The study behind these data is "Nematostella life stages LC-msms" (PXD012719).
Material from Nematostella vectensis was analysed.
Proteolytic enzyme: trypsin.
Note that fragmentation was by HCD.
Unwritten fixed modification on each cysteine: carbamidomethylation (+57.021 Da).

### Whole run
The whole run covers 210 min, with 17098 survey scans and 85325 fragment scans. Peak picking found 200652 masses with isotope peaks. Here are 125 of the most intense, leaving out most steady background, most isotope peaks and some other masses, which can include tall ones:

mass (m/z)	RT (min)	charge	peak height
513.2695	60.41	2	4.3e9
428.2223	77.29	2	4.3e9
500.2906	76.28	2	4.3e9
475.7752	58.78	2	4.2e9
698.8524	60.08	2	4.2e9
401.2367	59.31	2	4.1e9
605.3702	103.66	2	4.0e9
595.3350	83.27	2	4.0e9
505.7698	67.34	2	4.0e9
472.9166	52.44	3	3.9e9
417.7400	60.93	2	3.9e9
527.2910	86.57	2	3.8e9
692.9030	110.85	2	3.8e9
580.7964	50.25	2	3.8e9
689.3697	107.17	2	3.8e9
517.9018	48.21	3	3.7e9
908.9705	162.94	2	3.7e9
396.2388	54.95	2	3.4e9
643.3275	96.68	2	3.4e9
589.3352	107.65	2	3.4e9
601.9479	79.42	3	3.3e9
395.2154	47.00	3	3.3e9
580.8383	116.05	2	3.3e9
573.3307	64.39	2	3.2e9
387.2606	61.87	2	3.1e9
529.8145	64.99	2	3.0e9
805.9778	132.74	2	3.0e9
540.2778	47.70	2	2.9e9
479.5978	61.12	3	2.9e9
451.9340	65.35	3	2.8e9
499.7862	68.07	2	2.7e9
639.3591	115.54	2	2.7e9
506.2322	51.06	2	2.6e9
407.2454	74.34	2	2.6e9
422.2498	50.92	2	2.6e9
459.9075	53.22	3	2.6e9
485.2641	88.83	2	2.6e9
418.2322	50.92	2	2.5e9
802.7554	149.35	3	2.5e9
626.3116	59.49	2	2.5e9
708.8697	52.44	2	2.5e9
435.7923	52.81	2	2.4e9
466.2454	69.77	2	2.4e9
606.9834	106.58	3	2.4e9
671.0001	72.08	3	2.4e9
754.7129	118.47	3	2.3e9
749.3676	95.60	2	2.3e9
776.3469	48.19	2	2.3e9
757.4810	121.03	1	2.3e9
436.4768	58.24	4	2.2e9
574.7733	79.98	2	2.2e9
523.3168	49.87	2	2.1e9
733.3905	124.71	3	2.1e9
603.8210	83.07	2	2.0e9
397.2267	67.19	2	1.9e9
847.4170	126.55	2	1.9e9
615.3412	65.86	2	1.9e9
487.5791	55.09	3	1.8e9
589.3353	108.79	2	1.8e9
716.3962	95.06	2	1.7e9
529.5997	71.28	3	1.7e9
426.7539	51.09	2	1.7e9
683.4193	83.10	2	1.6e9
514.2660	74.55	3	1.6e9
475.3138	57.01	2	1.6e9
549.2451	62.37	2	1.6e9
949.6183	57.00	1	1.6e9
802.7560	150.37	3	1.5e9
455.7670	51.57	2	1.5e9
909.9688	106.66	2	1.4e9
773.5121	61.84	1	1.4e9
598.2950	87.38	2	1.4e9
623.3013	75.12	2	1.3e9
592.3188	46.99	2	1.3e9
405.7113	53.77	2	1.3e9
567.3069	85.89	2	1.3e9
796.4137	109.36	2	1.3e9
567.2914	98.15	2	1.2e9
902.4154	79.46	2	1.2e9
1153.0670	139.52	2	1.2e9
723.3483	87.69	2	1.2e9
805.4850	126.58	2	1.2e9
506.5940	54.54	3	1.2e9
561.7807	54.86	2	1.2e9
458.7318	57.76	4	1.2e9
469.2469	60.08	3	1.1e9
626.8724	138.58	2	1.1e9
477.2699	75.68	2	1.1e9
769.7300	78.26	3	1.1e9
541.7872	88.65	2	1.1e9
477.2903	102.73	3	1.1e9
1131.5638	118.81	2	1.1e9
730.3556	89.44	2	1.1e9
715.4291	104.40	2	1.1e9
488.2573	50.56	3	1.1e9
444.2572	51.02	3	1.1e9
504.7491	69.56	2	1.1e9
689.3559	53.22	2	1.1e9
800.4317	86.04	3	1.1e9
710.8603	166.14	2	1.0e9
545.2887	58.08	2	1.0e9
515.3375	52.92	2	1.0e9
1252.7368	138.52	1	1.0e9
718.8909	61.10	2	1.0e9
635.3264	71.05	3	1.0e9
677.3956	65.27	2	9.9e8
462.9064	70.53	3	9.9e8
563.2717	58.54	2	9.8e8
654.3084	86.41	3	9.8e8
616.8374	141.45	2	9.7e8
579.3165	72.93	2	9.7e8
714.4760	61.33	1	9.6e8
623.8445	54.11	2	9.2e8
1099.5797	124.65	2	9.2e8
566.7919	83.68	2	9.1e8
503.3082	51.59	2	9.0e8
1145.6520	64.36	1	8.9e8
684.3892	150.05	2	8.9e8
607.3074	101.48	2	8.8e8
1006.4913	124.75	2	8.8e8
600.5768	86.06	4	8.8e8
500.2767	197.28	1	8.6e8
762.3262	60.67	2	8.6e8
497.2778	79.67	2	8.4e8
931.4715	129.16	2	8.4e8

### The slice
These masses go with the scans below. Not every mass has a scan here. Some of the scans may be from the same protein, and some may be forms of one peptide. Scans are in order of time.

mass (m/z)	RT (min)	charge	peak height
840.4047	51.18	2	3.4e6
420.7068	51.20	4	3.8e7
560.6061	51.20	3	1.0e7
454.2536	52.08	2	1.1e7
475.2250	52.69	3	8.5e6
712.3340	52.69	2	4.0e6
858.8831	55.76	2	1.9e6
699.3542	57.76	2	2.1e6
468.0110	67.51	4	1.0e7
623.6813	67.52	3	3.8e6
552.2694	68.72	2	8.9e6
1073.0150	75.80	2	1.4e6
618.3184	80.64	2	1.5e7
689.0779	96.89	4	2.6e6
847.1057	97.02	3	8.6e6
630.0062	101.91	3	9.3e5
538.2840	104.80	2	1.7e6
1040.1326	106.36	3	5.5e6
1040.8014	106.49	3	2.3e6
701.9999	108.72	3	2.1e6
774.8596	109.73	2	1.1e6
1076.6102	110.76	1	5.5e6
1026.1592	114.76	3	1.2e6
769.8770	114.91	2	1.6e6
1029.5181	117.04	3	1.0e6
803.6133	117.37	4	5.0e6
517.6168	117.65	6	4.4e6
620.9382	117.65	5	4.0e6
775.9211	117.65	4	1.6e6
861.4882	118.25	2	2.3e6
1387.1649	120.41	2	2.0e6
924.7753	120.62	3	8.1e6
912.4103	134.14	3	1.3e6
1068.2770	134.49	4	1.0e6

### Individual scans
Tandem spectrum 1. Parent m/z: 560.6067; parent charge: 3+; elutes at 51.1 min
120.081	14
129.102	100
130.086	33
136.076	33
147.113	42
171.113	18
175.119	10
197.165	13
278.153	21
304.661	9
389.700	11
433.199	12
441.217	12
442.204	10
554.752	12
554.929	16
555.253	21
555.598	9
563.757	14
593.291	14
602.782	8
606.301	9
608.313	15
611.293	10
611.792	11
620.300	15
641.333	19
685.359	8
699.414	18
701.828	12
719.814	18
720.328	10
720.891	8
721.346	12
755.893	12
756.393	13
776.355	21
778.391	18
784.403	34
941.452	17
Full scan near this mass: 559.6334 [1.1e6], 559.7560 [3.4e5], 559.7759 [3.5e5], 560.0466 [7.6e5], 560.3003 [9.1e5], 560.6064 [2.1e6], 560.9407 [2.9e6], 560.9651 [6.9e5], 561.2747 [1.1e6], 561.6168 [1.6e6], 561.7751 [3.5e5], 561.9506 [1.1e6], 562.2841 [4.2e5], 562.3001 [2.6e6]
Assigned peaks: 147.113: y1+, 278.153: y2+, 441.217: y3+, 641.333: y5+, 778.391: y6+, 389.700: y6++, 941.452: y7+, 719.814: y11++, 776.355: y12++, 608.313: b5+, 304.661: b5++, 563.757: b9++, 620.300: b10++, 701.828: b11++, 129.102: y1-H2O+, 130.086: y1-NH3+, 721.346: b6-H2O+, 554.752: b9-H2O++, 611.293: b10-H2O++, 611.792: b10-NH3++, 554.929: parent-NH3+++, 136.076: Imm-Y
Possible identities: {"KIDNHMYHSLYMK": "confident, 99%"}
From: Ribosomal protein L19 (NEMVEDRAFT_v1g248539, A7T1P0)

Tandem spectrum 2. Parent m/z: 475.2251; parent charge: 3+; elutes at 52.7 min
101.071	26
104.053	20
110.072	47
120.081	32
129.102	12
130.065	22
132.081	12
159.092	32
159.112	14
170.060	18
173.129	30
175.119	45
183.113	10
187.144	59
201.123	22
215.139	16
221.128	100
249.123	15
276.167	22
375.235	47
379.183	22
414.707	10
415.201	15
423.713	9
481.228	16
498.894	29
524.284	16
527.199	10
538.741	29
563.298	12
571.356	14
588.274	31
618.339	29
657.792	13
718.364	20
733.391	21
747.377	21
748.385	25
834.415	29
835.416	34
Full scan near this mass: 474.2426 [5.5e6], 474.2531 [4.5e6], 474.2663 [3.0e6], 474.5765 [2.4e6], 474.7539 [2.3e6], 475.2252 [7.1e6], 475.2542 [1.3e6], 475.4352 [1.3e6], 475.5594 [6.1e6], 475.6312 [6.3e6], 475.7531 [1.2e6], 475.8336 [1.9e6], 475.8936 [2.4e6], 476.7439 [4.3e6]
Assigned peaks: 175.119: y1+, 524.284: y4+, 718.364: y6+, 423.713: y7++, 481.228: y8++, 538.741: y9++, 588.274: y10++, 249.123: b2+, 414.707: y7-H2O++, 415.201: y7-NH3++, 221.128: a2+, 101.071: Imm-Q, 110.072: Imm-H, 120.081: Imm-F
Possible identities: {"TFVDDQGHSVYR": "confident, 99%"}
From: DNA replication licensing factor MCM2 (NEMVEDRAFT_v1g191344, A7SMI2)

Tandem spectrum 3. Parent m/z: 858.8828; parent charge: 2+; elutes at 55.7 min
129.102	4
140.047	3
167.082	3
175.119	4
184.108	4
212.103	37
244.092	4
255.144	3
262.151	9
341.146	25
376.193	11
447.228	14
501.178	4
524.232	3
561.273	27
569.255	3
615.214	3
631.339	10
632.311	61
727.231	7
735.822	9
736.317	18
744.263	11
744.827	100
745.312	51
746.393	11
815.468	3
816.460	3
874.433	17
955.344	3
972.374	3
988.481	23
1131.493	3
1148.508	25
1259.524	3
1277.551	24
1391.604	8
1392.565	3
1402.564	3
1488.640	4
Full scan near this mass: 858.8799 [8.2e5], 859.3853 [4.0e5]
Assigned peaks: 175.119: y1+, 262.151: y2+, 376.193: y3+, 447.228: y4+, 561.273: y5+, 632.311: y6+, 874.433: y8+, 988.481: y9+, 1148.508: y10+, 1277.551: y11+, 1391.604: y12+, 1488.640: y13+, 744.827: y13++, 569.255: b5+, 972.374: b8+, 1131.493: y10-NH3+, 1259.524: y11-H2O+, 735.822: y13-H2O++, 736.317: y13-NH3++, 955.344: b8-NH3+, 184.108: internal-PN-CO, 212.103: internal-PN, 244.092: internal-NE, 341.146: internal-PNE, 501.178: internal-PNEC, 615.214: internal-PNECN, 744.263: internal-PNECNE
Possible identities: {"LDPNECNEIANANSR": "confident, 99%"}
From: Ribosomal protein L19 (NEMVEDRAFT_v1g248539, A7T1P0)

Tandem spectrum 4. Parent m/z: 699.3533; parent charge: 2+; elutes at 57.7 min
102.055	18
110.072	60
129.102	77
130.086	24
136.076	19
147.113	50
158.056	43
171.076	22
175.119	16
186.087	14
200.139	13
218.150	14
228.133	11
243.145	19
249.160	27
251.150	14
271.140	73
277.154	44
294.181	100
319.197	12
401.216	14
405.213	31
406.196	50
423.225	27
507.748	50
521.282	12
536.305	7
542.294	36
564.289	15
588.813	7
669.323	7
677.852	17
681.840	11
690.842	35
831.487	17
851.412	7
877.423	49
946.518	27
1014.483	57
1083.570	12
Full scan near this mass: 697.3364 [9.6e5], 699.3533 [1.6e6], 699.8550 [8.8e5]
Assigned peaks: 175.119: y1+, 831.487: y7+, 946.518: y8+, 1083.570: y9+, 542.294: y9++, 186.087: b2+, 690.842: parent-NH3++, 102.055: Imm-E, 110.072: Imm-H
Possible identities: {"ANEHDTSELLLR": "probable, 85%"}
From: Chloride channel CLIC-like protein 1 (NEMVEDRAFT_v1g240661, A7RTX7)

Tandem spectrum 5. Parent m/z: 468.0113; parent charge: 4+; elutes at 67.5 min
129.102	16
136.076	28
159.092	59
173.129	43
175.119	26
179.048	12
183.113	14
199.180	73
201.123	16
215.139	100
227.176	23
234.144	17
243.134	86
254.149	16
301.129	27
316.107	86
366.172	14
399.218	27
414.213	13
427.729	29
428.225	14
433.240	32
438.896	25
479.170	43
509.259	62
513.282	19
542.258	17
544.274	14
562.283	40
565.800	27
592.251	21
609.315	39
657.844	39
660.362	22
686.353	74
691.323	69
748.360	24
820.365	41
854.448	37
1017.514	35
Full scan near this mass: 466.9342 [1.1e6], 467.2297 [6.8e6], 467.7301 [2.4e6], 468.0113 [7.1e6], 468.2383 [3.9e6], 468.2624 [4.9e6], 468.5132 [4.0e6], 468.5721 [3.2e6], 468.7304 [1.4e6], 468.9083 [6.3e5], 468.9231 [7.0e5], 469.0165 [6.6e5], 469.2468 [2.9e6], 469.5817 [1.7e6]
Assigned peaks: 175.119: y1+, 660.362: y5+, 399.218: y6++, 854.448: y7+, 427.729: y7++, 1017.514: y8+, 509.259: y8++, 565.800: y9++, 609.315: y10++, 657.844: y11++, 438.896: y11+++, 686.353: y12++, 227.176: b2+, 199.180: a2+, 136.076: Imm-Y
Possible identities: {"IIASIGPSIYGHEDIKR": "confident, 99%"}
From: DNA replication licensing factor MCM2 (NEMVEDRAFT_v1g191344, A7SMI2)

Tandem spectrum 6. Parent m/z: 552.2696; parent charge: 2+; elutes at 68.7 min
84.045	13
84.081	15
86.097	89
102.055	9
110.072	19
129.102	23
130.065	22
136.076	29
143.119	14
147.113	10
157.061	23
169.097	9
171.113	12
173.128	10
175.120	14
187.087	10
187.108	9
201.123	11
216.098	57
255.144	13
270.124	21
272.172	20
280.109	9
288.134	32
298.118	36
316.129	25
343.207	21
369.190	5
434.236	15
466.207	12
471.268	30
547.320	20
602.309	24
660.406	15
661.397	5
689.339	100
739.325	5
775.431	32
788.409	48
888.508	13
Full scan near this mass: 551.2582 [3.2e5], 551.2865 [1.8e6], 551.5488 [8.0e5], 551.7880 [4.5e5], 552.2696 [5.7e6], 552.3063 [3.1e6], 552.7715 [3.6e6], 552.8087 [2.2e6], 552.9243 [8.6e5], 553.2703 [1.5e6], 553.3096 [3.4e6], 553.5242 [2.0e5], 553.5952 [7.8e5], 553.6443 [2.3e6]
Assigned peaks: 175.120: y1+, 272.172: y2+, 343.207: y3+, 471.268: y4+, 602.309: y5+, 689.339: y6+, 788.409: y7+, 316.129: b2+, 255.144: y2-NH3+, 298.118: b2-H2O+, 102.055: a1+, 288.134: a2+, 169.097: internal-AP, 187.108: internal-VS, 84.045: Imm-E-H2O
Possible identities: {"EWVSMQAPR": "confident, 99%"}
From: DNA replication licensing factor MCM2 (NEMVEDRAFT_v1g191344, A7SMI2)

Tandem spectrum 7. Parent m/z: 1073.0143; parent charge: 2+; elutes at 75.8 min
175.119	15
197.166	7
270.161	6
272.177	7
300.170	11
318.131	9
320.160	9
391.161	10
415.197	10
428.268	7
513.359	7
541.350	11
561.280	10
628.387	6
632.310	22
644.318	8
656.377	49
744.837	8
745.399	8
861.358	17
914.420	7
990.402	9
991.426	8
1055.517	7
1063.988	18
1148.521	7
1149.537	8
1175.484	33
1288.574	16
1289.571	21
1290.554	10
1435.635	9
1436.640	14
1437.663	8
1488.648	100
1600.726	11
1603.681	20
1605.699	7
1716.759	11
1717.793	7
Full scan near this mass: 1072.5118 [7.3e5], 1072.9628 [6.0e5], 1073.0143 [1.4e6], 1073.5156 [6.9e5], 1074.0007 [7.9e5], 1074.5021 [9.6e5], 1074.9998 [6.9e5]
Assigned peaks: 175.119: y1+, 561.280: y5+, 632.310: y6+, 745.399: y7+, 1148.521: y10+, 1488.648: y13+, 744.837: y13++, 1603.681: y14+, 1716.759: y15+, 428.268: b3+, 541.350: b4+, 656.377: b5+, 513.359: a4+, 628.387: a5+, 1063.988: parent-NH3++, 272.177: internal-IW-CO, 300.170: internal-IW, 415.197: internal-WLD
Possible identities: {"KIWLDPNECNEIANANSR picked at isotope +1": "probable, 90%"}
From: Ribosomal protein L19 (NEMVEDRAFT_v1g248539, A7T1P0)

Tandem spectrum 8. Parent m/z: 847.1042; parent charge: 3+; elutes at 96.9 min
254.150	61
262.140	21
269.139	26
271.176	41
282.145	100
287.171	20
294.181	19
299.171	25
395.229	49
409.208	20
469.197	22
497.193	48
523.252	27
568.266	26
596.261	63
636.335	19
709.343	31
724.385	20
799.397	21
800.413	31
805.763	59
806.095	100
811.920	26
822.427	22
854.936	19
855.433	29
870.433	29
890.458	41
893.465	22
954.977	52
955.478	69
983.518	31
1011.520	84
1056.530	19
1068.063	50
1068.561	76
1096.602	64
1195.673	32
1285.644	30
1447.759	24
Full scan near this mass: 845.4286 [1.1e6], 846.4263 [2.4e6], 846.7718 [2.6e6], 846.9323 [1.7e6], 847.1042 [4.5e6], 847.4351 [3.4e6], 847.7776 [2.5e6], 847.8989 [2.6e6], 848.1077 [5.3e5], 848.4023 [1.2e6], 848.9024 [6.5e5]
Assigned peaks: 1447.759: y12+, 724.385: y12++, 1068.063: b21++, 1068.561: b21++ iso1
Possible identities: {"TGGVVTSSTGIMPQLSVIKYDCPK picked at isotope +1": "possible, 50%"}
From: DNA replication licensing factor MCM2 (NEMVEDRAFT_v1g191344, A7SMI2), if the peptide is right

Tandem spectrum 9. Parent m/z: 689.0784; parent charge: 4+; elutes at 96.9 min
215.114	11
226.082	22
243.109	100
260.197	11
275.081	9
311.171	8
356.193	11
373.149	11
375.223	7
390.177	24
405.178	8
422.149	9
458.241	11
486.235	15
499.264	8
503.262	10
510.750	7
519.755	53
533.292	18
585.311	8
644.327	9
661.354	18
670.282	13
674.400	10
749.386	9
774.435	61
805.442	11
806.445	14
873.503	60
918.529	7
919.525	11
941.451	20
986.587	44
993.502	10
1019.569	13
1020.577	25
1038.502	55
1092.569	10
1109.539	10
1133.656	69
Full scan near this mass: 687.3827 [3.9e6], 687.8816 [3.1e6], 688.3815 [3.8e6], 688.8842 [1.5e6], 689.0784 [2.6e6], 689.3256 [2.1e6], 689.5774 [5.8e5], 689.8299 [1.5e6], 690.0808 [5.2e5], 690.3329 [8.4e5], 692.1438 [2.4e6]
Assigned peaks: 499.264: y5+, 941.451: y9+, 1038.502: y10+, 519.755: y10++, 1109.539: y11+, 749.386: b7+, 993.502: b9+, 1092.569: b10+, 510.750: y10-H2O++, 422.149: internal-CNF
Possible identities: {"AIESGKYPFVMCNFAPPDMVGHTGK": "probable, 90%"}
From: 2,3-bisphosphoglycerate-independent phosphoglycerate mutase (NEMVEDRAFT_v1g183697, A7RZB7)

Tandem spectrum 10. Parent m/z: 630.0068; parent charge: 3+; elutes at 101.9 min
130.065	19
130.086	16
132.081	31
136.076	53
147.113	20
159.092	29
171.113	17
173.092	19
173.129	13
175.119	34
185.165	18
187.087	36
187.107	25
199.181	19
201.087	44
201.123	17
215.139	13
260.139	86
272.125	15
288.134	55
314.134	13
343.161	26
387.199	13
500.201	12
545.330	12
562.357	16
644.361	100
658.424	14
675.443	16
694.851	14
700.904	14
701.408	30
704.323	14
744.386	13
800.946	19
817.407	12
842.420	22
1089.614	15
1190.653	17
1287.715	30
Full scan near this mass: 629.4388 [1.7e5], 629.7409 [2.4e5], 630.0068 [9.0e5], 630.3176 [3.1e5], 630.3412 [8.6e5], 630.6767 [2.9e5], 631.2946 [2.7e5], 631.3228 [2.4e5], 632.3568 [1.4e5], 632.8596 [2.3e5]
Assigned peaks: 147.113: y1+, 562.357: y5+, 675.443: y6+, 1089.614: y10+, 1190.653: y11+, 1287.715: y12+, 644.361: y12++, 700.904: y13++, 800.946: y15++, 288.134: b2+, 130.086: y1-NH3+, 545.330: y5-NH3+, 260.139: a2+, 173.092: internal-AE-CO, 173.129: internal-LS-CO, 201.087: internal-AE, 201.123: internal-LS, 314.134: internal-PTD, 500.201: internal-PTDAD, 159.092: Imm-W
Possible identities: {"TWAELPTDADLLSTVKK": "confident, 99%"}
From: GRAM domain-containing protein (NEMVEDRAFT_v1g245645, A7SJE4)

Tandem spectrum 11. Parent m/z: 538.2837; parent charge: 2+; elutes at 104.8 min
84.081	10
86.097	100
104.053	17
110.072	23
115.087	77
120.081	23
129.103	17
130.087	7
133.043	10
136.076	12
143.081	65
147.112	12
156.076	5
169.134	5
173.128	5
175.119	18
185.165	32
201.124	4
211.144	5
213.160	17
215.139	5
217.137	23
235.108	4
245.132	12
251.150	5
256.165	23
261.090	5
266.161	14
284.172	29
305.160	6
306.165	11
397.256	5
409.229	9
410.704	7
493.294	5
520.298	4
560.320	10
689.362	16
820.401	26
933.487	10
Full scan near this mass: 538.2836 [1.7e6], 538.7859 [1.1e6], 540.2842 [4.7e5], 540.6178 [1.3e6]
Assigned peaks: 147.112: y1+, 284.172: y2+, 397.256: y3+, 560.320: y4+, 689.362: y5+, 820.401: y6+, 410.704: y6++, 933.487: y7+, 143.081: b1+, 256.165: b2+, 129.103: y1-H2O+, 130.087: y1-NH3+, 266.161: y2-H2O+, 115.087: a1+, 217.137: internal-LM-CO, 245.132: internal-LM, 251.150: internal-IH, 261.090: internal-ME, 84.081: Imm-K-NH3, 86.097: Imm-L/I, 104.053: Imm-M, 110.072: Imm-H, 136.076: Imm-Y
Possible identities: {"[Carbamyl]-VLMEYIHK": "probable, 85%"}
From: Ribosomal protein L19 (NEMVEDRAFT_v1g248539, A7T1P0)

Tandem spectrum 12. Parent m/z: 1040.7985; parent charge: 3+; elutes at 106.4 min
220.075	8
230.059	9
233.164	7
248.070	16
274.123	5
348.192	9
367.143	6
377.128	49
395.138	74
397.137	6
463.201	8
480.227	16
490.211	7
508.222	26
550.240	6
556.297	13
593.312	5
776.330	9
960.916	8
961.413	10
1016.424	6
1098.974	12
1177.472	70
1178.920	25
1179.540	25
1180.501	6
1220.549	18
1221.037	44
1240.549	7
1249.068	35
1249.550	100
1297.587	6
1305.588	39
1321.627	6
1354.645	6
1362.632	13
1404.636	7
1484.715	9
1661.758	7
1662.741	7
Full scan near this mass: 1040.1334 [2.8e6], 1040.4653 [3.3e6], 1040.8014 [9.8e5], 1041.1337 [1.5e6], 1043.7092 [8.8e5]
Assigned peaks: 550.240: y4+, 776.330: y6+, 1177.472: y10+, 1305.588: y11+, 1404.636: y12+, 1661.758: y14+, 960.916: y17++, 1098.974: y19++, 1221.037: y21++, 1249.550: y22++, 1362.632: y24++, 248.070: b2+, 395.138: b3+, 508.222: b4+, 1220.549: b22++, 1016.424: y18-H2O++, 1240.549: y22-H2O++, 1297.587: y23-NH3++, 230.059: b2-H2O+, 377.128: b3-H2O+, 490.211: b4-H2O+, 220.075: a2+, 367.143: a3+, 480.227: a4+, 348.192: internal-SFI, 961.413: y17++ iso1
Possible identities: {"CSFILGPFFQ[Deamidated]GSDQEVKPGSCPECQSR picked at isotope +2": "possible, 55%", "CSFILGPFFQGSDQ[Deamidated]EVKPGSCPECQSR picked at isotope +2": "unlikely, 35%"}
From: DNA replication licensing factor MCM2 (NEMVEDRAFT_v1g191344, A7SMI2)

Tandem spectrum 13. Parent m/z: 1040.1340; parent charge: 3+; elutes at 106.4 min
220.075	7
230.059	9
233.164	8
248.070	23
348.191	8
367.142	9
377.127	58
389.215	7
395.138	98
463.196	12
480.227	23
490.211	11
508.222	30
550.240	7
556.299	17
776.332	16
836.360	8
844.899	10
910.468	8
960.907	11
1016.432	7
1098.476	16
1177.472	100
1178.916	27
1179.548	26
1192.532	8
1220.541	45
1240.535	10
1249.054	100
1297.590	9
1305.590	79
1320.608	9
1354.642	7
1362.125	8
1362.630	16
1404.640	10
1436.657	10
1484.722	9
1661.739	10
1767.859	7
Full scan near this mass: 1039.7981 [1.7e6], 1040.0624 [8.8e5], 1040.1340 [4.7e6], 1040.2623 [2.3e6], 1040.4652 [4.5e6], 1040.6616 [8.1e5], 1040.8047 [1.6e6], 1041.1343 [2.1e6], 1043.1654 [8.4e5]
Assigned peaks: 550.240: y4+, 776.332: y6+, 1177.472: y10+, 1404.640: y12+, 1661.739: y14+, 960.907: y17++, 1098.476: y19++, 1220.541: y21++, 1249.054: y22++, 1362.125: y24++, 248.070: b2+, 395.138: b3+, 508.222: b4+, 1016.432: y18-NH3++, 1240.535: y22-NH3++, 230.059: b2-H2O+, 377.127: b3-H2O+, 490.211: b4-H2O+, 1179.548: b10-H2O+, 220.075: a2+, 367.142: a3+, 480.227: a4+, 348.191: internal-SFI, 1362.630: y24++ iso1
Possible identities: {"CSFILGPFFQGSDQEVKPGSCPECQSR picked at isotope +1": "confident, 99%"}
From: DNA replication licensing factor MCM2 (NEMVEDRAFT_v1g191344, A7SMI2)

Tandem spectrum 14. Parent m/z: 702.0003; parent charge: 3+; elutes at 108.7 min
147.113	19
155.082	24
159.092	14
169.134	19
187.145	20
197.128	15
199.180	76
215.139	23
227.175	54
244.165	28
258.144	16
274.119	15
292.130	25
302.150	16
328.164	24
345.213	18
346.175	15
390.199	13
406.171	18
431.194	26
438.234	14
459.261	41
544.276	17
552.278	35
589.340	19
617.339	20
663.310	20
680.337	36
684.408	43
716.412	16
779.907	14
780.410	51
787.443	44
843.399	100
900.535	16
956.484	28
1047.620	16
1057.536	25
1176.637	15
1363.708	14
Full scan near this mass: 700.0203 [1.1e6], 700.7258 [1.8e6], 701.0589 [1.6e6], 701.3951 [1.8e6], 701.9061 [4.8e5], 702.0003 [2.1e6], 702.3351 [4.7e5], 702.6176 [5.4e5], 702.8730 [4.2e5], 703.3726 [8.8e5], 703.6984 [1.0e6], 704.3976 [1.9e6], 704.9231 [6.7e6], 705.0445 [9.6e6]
Assigned peaks: 147.113: y1+, 438.234: y3+, 552.278: y4+, 680.337: y5+, 843.399: y6+, 956.484: y7+, 1057.536: y8+, 155.082: b2+, 302.150: b3+, 431.194: b4+, 544.276: b5+, 258.144: y2-NH3+, 663.310: y5-NH3+, 390.199: internal-FEI, 406.171: internal-YQN
Possible identities: {"GPFEINMEQTLYQNYQK picked at isotope +1": "confident, 98%"}
From: DNA replication licensing factor MCM2 (NEMVEDRAFT_v1g191344, A7SMI2)

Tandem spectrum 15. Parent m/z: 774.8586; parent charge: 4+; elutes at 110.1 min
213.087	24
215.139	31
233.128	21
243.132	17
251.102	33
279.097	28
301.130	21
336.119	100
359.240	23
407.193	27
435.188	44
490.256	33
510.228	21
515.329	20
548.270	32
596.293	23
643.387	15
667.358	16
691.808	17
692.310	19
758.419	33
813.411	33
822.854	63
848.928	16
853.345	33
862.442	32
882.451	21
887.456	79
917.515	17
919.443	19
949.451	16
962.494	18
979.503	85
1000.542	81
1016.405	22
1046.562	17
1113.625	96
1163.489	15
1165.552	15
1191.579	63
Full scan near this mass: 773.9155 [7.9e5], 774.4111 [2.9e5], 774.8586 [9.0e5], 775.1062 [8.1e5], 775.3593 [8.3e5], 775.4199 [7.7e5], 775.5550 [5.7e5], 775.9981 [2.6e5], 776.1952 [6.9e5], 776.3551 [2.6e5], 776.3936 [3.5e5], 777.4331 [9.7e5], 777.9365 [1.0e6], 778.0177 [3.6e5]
Assigned peaks: 667.358: y5+, 882.451: y7+, 979.503: y8+, 490.256: y8++, 1191.579: y10+, 596.293: y10++, 301.130: b2+, 1165.552: b10+, 691.808: b12++, 822.854: b14++, 279.097: b4-H2O++, 692.310: internal-PSQFTM
Possible identities: {"YHNCIGGHIIGCFDPYPDPSQFTMIR picked at isotope +1": "probable, 90%"}
From: Uncharacterized protein (NEMVEDRAFT_v1g246919, A7SRE2)

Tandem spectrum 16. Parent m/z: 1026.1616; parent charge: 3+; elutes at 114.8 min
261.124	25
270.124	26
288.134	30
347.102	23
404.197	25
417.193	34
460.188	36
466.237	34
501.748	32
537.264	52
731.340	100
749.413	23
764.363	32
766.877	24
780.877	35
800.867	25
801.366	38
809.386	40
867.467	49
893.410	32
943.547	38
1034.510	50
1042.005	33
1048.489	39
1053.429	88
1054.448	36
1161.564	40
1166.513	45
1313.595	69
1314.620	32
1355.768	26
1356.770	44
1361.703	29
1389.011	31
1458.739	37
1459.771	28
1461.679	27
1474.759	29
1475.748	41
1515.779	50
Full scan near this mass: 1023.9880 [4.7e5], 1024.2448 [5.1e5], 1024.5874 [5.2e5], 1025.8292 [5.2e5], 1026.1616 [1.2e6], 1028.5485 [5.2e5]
Assigned peaks: 404.197: y3+, 1048.489: y9+, 1161.564: y10+, 1361.703: y12+, 1458.739: y13+, 1515.779: y14+, 466.237: b7++, 501.748: b8++, 537.264: b9++, 1461.679: b12+, 731.340: b12++, 780.877: b13++, 809.386: b14++, 800.867: b14-NH3++, 460.188: internal-ALCD, 801.366: b14-NH3++ iso1
Possible identities: {"FRQFTHNAALCDVGPTVLDVMGLECPK picked at isotope +1": "probable, 90%"}
From: 2,3-bisphosphoglycerate-independent phosphoglycerate mutase (NEMVEDRAFT_v1g183697, A7RZB7)

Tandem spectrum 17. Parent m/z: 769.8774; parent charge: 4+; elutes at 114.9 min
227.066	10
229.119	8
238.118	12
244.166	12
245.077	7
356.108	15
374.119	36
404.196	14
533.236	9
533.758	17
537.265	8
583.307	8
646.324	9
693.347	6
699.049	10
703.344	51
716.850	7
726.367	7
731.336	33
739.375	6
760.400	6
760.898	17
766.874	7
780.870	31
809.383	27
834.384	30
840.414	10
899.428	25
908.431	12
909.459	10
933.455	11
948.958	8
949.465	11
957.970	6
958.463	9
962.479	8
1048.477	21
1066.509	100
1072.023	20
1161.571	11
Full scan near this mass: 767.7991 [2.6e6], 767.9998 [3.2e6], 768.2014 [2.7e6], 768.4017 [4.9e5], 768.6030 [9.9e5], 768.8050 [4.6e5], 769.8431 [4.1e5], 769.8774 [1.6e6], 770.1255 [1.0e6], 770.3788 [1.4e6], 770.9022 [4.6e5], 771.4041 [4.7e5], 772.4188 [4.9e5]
Assigned peaks: 244.166: y2+, 404.196: y3+, 533.236: y4+, 646.324: y5+, 703.344: y6+, 834.384: y7+, 933.455: y8+, 1048.477: y9+, 1161.571: y10+, 537.265: b9++, 731.336: b12++, 780.870: b13++, 809.383: b14++, 908.431: b16++, 957.970: b17++, 1072.023: b19++, 899.428: b16-H2O++, 948.958: b17-H2O++, 949.465: b17-NH3++, 229.119: internal-LD, 958.463: b17++ iso1
Possible identities: {"FRQFTHNAALCDVGPTVLDVMGLECPK picked at isotope +1": "confident, 99%"}
From: 2,3-bisphosphoglycerate-independent phosphoglycerate mutase (NEMVEDRAFT_v1g183697, A7RZB7)

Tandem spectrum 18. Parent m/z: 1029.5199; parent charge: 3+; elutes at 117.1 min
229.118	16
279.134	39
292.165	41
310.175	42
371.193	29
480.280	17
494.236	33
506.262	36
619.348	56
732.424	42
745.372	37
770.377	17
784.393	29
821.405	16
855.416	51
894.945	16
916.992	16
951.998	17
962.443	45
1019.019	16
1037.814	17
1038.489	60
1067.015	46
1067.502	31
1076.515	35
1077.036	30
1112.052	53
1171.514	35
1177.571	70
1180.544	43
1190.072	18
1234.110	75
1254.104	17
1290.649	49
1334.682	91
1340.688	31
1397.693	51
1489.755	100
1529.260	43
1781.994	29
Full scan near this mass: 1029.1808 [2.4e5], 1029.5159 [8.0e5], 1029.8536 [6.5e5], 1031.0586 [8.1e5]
Assigned peaks: 310.175: y2+, 480.280: y4+, 1334.682: y12+, 855.416: y15++, 1019.019: y18++, 1076.515: y19++, 1112.052: y20++, 1177.571: y21++, 1234.110: y22++, 1290.649: y23++, 1397.693: y25++, 292.165: b2+, 506.262: b4+, 619.348: b5+, 732.424: b6+, 1067.502: y19-H2O++, 1067.015: b19-NH3++, 229.118: internal-DL
Possible identities: {"YKDVILMADLVDSCKPGDEIELTGIYK picked at isotope +1": "probable, 90%"}
From: DNA replication licensing factor MCM2 (NEMVEDRAFT_v1g191344, A7SMI2)

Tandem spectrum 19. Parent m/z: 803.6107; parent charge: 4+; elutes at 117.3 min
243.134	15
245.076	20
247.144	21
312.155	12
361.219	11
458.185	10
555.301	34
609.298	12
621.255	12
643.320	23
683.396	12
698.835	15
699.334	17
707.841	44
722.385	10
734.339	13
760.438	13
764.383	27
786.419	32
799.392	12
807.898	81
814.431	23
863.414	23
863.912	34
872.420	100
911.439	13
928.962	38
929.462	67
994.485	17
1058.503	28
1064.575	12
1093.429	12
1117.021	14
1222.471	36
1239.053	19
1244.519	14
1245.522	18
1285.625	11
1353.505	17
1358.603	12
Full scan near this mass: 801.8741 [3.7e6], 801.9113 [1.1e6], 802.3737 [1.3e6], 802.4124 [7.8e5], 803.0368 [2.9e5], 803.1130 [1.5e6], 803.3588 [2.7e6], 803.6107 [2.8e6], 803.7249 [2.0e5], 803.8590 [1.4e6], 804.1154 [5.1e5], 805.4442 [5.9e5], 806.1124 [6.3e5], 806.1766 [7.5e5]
Assigned peaks: 361.219: y3+, 555.301: y5+, 683.396: y6+, 814.431: y7+, 929.462: y8+, 1058.503: y9+, 1285.625: y11+, 643.320: y11++, 707.841: y12++, 764.383: y13++, 807.898: y14++, 872.420: y15++, 928.962: y16++, 994.485: y17++, 458.185: b5+, 621.255: b6+, 734.339: b7+, 1093.429: b10+, 1222.471: b11+, 1353.505: b12+, 911.439: y8-H2O+, 698.835: y12-H2O++, 699.334: y12-NH3++, 799.392: y14-NH3++, 863.414: y15-H2O++, 863.912: y15-NH3++, 243.134: internal-IE, 245.076: internal-DE
Possible identities: {"AAEGEYLDEDEMIESIENLEDMKGHSVR picked at isotope +2": "confident, 99%"}
From: DNA replication licensing factor MCM2 (NEMVEDRAFT_v1g191344, A7SMI2)

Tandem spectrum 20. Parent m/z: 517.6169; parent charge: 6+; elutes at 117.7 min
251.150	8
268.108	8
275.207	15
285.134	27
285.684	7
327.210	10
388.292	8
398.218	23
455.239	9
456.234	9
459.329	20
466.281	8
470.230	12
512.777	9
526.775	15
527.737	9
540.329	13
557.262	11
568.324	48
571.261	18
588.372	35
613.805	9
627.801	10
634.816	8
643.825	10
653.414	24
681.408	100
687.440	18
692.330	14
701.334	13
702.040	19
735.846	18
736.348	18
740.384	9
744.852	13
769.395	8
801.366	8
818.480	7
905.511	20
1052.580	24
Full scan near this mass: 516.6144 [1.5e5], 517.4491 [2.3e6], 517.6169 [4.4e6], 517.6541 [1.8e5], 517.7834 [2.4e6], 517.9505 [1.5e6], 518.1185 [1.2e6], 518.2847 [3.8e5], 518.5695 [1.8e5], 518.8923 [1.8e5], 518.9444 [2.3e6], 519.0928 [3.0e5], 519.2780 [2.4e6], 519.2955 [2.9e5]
Assigned peaks: 275.207: y2+, 388.292: y3+, 459.329: y4+, 588.372: y5+, 687.440: y6+, 818.480: y7+, 905.511: y8+, 1052.580: y9+, 702.040: y19+++, 740.384: y20+++, 769.395: y21+++, 285.134: b2+, 398.218: b3+, 568.324: b5+, 681.408: b6+, 285.684: y5-H2O++, 540.329: a5+, 653.414: a6+, 251.150: internal-HL
Possible identities: {"FHLLGLISDGGVHSHINHLFSMVEALKK picked at isotope +1": "probable, 95%"}
From: 2,3-bisphosphoglycerate-independent phosphoglycerate mutase (NEMVEDRAFT_v1g183697, A7RZB7)

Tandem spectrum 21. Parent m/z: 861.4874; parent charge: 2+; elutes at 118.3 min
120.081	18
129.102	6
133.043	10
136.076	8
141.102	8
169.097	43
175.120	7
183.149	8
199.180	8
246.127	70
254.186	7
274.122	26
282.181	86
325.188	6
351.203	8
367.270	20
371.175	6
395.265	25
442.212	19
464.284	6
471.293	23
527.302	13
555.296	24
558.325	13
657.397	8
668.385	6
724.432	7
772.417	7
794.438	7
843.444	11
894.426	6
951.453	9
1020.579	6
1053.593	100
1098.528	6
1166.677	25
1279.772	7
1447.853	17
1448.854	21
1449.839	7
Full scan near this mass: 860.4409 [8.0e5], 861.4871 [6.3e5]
Assigned peaks: none made
Possible identities: no reliable match
Some peaks fit a peptide that may have been co-isolated: CLPAIIPLADVSPNLK (2+), giving 274.122: b2+, 371.175: b3+, 442.212: b4+, 471.293: y4+, 555.296: b5+, 558.325: y5+, 657.397: y6+, 772.417: y7+, 1053.593: y10+, 1166.677: y11+, 1447.853: y14+

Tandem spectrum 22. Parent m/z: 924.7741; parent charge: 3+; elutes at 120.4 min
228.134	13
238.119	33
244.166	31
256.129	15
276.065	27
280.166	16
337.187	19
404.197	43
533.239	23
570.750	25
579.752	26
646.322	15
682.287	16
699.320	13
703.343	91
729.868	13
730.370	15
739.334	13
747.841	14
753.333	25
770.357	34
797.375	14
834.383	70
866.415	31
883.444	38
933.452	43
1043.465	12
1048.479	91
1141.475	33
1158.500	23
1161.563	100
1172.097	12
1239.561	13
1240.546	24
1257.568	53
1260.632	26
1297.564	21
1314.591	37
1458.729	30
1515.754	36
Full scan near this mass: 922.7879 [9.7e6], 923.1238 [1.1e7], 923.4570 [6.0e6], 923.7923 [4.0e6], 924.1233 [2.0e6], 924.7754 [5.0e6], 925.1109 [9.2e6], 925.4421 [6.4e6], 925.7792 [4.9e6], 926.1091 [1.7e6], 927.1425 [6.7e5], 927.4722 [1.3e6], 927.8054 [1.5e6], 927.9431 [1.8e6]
Assigned peaks: 244.166: y2+, 404.197: y3+, 533.239: y4+, 646.322: y5+, 703.343: y6+, 834.383: y7+, 933.452: y8+, 1048.479: y9+, 1161.563: y10+, 1260.632: y11+, 1458.729: y13+, 729.868: y13++, 1515.754: y14+, 699.320: b6+, 770.357: b7+, 883.444: b8+, 1043.465: b9+, 1158.500: b10+, 579.752: b10++, 1257.568: b11+, 1314.591: b12+, 682.287: b6-NH3+, 753.333: b7-NH3+, 866.415: b8-NH3+, 1141.475: b10-NH3+, 570.750: b10-H2O++, 1239.561: b11-H2O+, 1240.546: b11-NH3+, 1297.564: b12-NH3+, 747.841: b14-H2O++, 797.375: b15-H2O++, 238.119: internal-GPT-H2O, 256.129: internal-GPT, 276.065: internal-CD, 730.370: y13++ iso1
Possible identities: {"QFTHNAALCDVGPTVLDVMGLECPK": "confident, 99%"}
From: 2,3-bisphosphoglycerate-independent phosphoglycerate mutase (NEMVEDRAFT_v1g183697, A7RZB7)

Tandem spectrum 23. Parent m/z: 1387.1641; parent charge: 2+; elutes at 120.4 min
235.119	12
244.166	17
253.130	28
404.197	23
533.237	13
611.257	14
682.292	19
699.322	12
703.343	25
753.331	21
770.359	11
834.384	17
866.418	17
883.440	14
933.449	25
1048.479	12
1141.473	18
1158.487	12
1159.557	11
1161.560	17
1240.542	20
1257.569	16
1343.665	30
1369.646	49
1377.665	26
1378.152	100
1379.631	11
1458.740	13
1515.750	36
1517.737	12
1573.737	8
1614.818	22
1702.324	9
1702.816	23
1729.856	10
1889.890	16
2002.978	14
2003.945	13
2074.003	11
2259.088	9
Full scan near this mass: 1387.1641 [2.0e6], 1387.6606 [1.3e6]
Assigned peaks: 244.166: y2+, 404.197: y3+, 533.237: y4+, 703.343: y6+, 834.384: y7+, 933.449: y8+, 1048.479: y9+, 1161.560: y10+, 1458.740: y13+, 1515.750: y14+, 1614.818: y15+, 1729.856: y16+, 1889.890: y17+, 2002.978: y18+, 2074.003: y19+, 2259.088: y21+, 699.322: b6+, 770.359: b7+, 883.440: b8+, 1158.487: b10+, 1257.569: b11+, 1343.665: y12-H2O+, 611.257: b5-NH3+, 682.292: b6-NH3+, 753.331: b7-NH3+, 866.418: b8-NH3+, 1141.473: b10-NH3+, 1240.542: b11-NH3+, 1377.665: parent-H2O++, 1378.152: parent-NH3++
Possible identities: {"QFTHNAALCDVGPTVLDVMGLECPK picked at isotope +1": "confident, 99%"}
From: 2,3-bisphosphoglycerate-independent phosphoglycerate mutase (NEMVEDRAFT_v1g183697, A7RZB7)

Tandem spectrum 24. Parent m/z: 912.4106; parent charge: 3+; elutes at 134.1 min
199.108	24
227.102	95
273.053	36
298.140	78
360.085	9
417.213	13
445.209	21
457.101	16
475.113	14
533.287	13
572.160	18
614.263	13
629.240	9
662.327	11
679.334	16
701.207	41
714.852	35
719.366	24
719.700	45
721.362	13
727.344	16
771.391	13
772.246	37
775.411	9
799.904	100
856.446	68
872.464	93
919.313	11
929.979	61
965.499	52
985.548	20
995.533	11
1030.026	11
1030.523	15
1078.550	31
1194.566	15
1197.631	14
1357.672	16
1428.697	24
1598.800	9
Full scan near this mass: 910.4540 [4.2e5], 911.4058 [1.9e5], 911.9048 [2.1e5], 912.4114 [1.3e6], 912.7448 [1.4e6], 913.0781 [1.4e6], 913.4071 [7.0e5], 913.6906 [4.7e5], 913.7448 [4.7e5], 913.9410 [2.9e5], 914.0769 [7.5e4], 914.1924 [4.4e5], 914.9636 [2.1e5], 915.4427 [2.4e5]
Assigned peaks: none made
Possible identities: no confident match

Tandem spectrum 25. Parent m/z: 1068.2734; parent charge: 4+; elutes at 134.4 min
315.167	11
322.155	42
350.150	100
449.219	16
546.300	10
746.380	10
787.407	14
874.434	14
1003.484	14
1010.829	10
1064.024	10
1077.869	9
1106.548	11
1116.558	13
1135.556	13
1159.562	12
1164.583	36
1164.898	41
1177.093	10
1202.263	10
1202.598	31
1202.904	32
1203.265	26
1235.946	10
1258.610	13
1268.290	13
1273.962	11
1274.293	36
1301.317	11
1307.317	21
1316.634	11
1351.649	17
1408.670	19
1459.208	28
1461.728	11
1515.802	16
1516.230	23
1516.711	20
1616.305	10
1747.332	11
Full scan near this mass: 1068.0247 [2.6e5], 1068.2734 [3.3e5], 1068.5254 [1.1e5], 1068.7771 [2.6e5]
Assigned peaks: 546.300: y5+, 746.380: y7+, 874.434: y8+, 1003.484: y9+, 1116.558: y10+, 787.407: y14++, 1177.093: y21++, 1258.610: y22++, 1351.649: y24++, 1408.670: y25++, 1459.208: y26++, 1010.829: y27+++, 1106.548: y30+++, 1135.556: y31+++, 1202.263: y33+++, 1235.946: y34+++, 1273.962: y35+++, 350.150: b2+, 449.219: b3+, 322.155: a2+, 315.167: internal-VNT, 1202.598: y33+++ iso1, 1274.293: y35+++ iso1
Possible identities: {"YWVNTLSSSSLLTNADYTNHQIADLSEKLEQAESQVGR picked at isotope +2": "likely, 65%", "YWVN[Deamidated]TLSSSSLLTNADYTNHQIADLSEKLEQAESQVGR picked at isotope +1": "unlikely, 20%", "YWVNTLSSSSLLTN[Deamidated]ADYTNHQIADLSEKLEQAESQVGR picked at isotope +1": "unlikely, 10%"}
From: COP9 signalosome complex subunit 5 (NEMVEDRAFT_v1g182399, A7RVE8)

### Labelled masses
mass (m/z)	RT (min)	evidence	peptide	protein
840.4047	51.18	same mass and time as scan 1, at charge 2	KIDNHMYHSLYMK	Ribosomal protein L19 (A7T1P0)
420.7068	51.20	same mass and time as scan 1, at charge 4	KIDNHMYHSLYMK	Ribosomal protein L19 (A7T1P0)
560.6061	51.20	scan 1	KIDNHMYHSLYMK	Ribosomal protein L19 (A7T1P0)
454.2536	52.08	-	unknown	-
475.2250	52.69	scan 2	TFVDDQGHSVYR	DNA replication licensing factor MCM2 (A7SMI2)
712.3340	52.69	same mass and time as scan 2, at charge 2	TFVDDQGHSVYR	DNA replication licensing factor MCM2 (A7SMI2)
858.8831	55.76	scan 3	LDPNECNEIANANSR	Ribosomal protein L19 (A7T1P0)
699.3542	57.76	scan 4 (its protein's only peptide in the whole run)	ANEHDTSELLLR	Chloride channel CLIC-like protein 1 (A7RTX7) (rests on one peptide)
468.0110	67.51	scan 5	IIASIGPSIYGHEDIKR	DNA replication licensing factor MCM2 (A7SMI2)
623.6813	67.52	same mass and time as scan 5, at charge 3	IIASIGPSIYGHEDIKR	DNA replication licensing factor MCM2 (A7SMI2)
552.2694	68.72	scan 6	EWVSMQAPR	DNA replication licensing factor MCM2 (A7SMI2)
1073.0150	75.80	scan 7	KIWLDPNECNEIANANSR picked at isotope +1	Ribosomal protein L19 (A7T1P0)
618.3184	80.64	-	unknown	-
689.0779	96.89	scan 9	AIESGKYPFVMCNFAPPDMVGHTGK	2,3-bisphosphoglycerate-independent phosphoglycerate mutase (A7RZB7)
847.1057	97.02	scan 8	TGGVVTSSTGIMPQLSVIKYDCPK picked at isotope +1 (uncertain)	DNA replication licensing factor MCM2 (A7SMI2), if the peptide is right
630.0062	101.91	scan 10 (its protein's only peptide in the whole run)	TWAELPTDADLLSTVKK	GRAM domain-containing protein (A7SJE4) (rests on one peptide)
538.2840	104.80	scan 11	[Carbamyl]-VLMEYIHK	Ribosomal protein L19 (A7T1P0)
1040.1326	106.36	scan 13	CSFILGPFFQGSDQEVKPGSCPECQSR picked at isotope +1	DNA replication licensing factor MCM2 (A7SMI2)
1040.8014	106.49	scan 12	CSFILGPFFQ[Deamidated]GSDQEVKPGSCPECQSR picked at isotope +2 (uncertain)	DNA replication licensing factor MCM2 (A7SMI2)
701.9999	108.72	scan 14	GPFEINMEQTLYQNYQK picked at isotope +1	DNA replication licensing factor MCM2 (A7SMI2)
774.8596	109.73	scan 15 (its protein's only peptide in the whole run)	YHNCIGGHIIGCFDPYPDPSQFTMIR picked at isotope +1	Uncharacterized protein (A7SRE2) (rests on one peptide)
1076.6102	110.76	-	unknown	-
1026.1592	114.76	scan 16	FRQFTHNAALCDVGPTVLDVMGLECPK picked at isotope +1	2,3-bisphosphoglycerate-independent phosphoglycerate mutase (A7RZB7)
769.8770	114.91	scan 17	FRQFTHNAALCDVGPTVLDVMGLECPK picked at isotope +1	2,3-bisphosphoglycerate-independent phosphoglycerate mutase (A7RZB7)
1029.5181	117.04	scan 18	YKDVILMADLVDSCKPGDEIELTGIYK picked at isotope +1	DNA replication licensing factor MCM2 (A7SMI2)
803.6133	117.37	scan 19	AAEGEYLDEDEMIESIENLEDMKGHSVR picked at isotope +2	DNA replication licensing factor MCM2 (A7SMI2)
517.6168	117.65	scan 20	FHLLGLISDGGVHSHINHLFSMVEALKK picked at isotope +1	2,3-bisphosphoglycerate-independent phosphoglycerate mutase (A7RZB7)
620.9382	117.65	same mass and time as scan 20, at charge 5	FHLLGLISDGGVHSHINHLFSMVEALKK picked at isotope +1	2,3-bisphosphoglycerate-independent phosphoglycerate mutase (A7RZB7)
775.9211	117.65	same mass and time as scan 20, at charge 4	FHLLGLISDGGVHSHINHLFSMVEALKK picked at isotope +1	2,3-bisphosphoglycerate-independent phosphoglycerate mutase (A7RZB7)
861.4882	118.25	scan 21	unknown	-
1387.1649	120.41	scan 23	QFTHNAALCDVGPTVLDVMGLECPK picked at isotope +1	2,3-bisphosphoglycerate-independent phosphoglycerate mutase (A7RZB7)
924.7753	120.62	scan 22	QFTHNAALCDVGPTVLDVMGLECPK	2,3-bisphosphoglycerate-independent phosphoglycerate mutase (A7RZB7)
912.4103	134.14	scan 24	unknown	-
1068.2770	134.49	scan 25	YWVNTLSSSSLLTNADYTNHQIADLSEKLEQAESQVGR picked at isotope +2 (uncertain)	COP9 signalosome complex subunit 5 (A7RVE8)

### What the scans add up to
- Scans 1, 3, 7 and 11: 4 peptides of Ribosomal protein L19 (NEMVEDRAFT_v1g248539, A7T1P0). These scans cover residues 21-38, 114-126 and 137-144 of its 196 residues.
- Scans 2, 5, 6, 12, 13, 14, 18 and 19: 7 peptides of DNA replication licensing factor MCM2 (NEMVEDRAFT_v1g191344, A7SMI2). These scans cover residues 80-116, 129-140, 256-299, 317-343 and 401-417 of its 823 residues. Scan 8 may belong here too.
- Scans 9, 16, 17, 20, 22 and 23: 4 peptides of 2,3-bisphosphoglycerate-independent phosphoglycerate mutase (NEMVEDRAFT_v1g183697, A7RZB7). These scans cover residues 115-142, 388-412 and 479-505 of its 515 residues.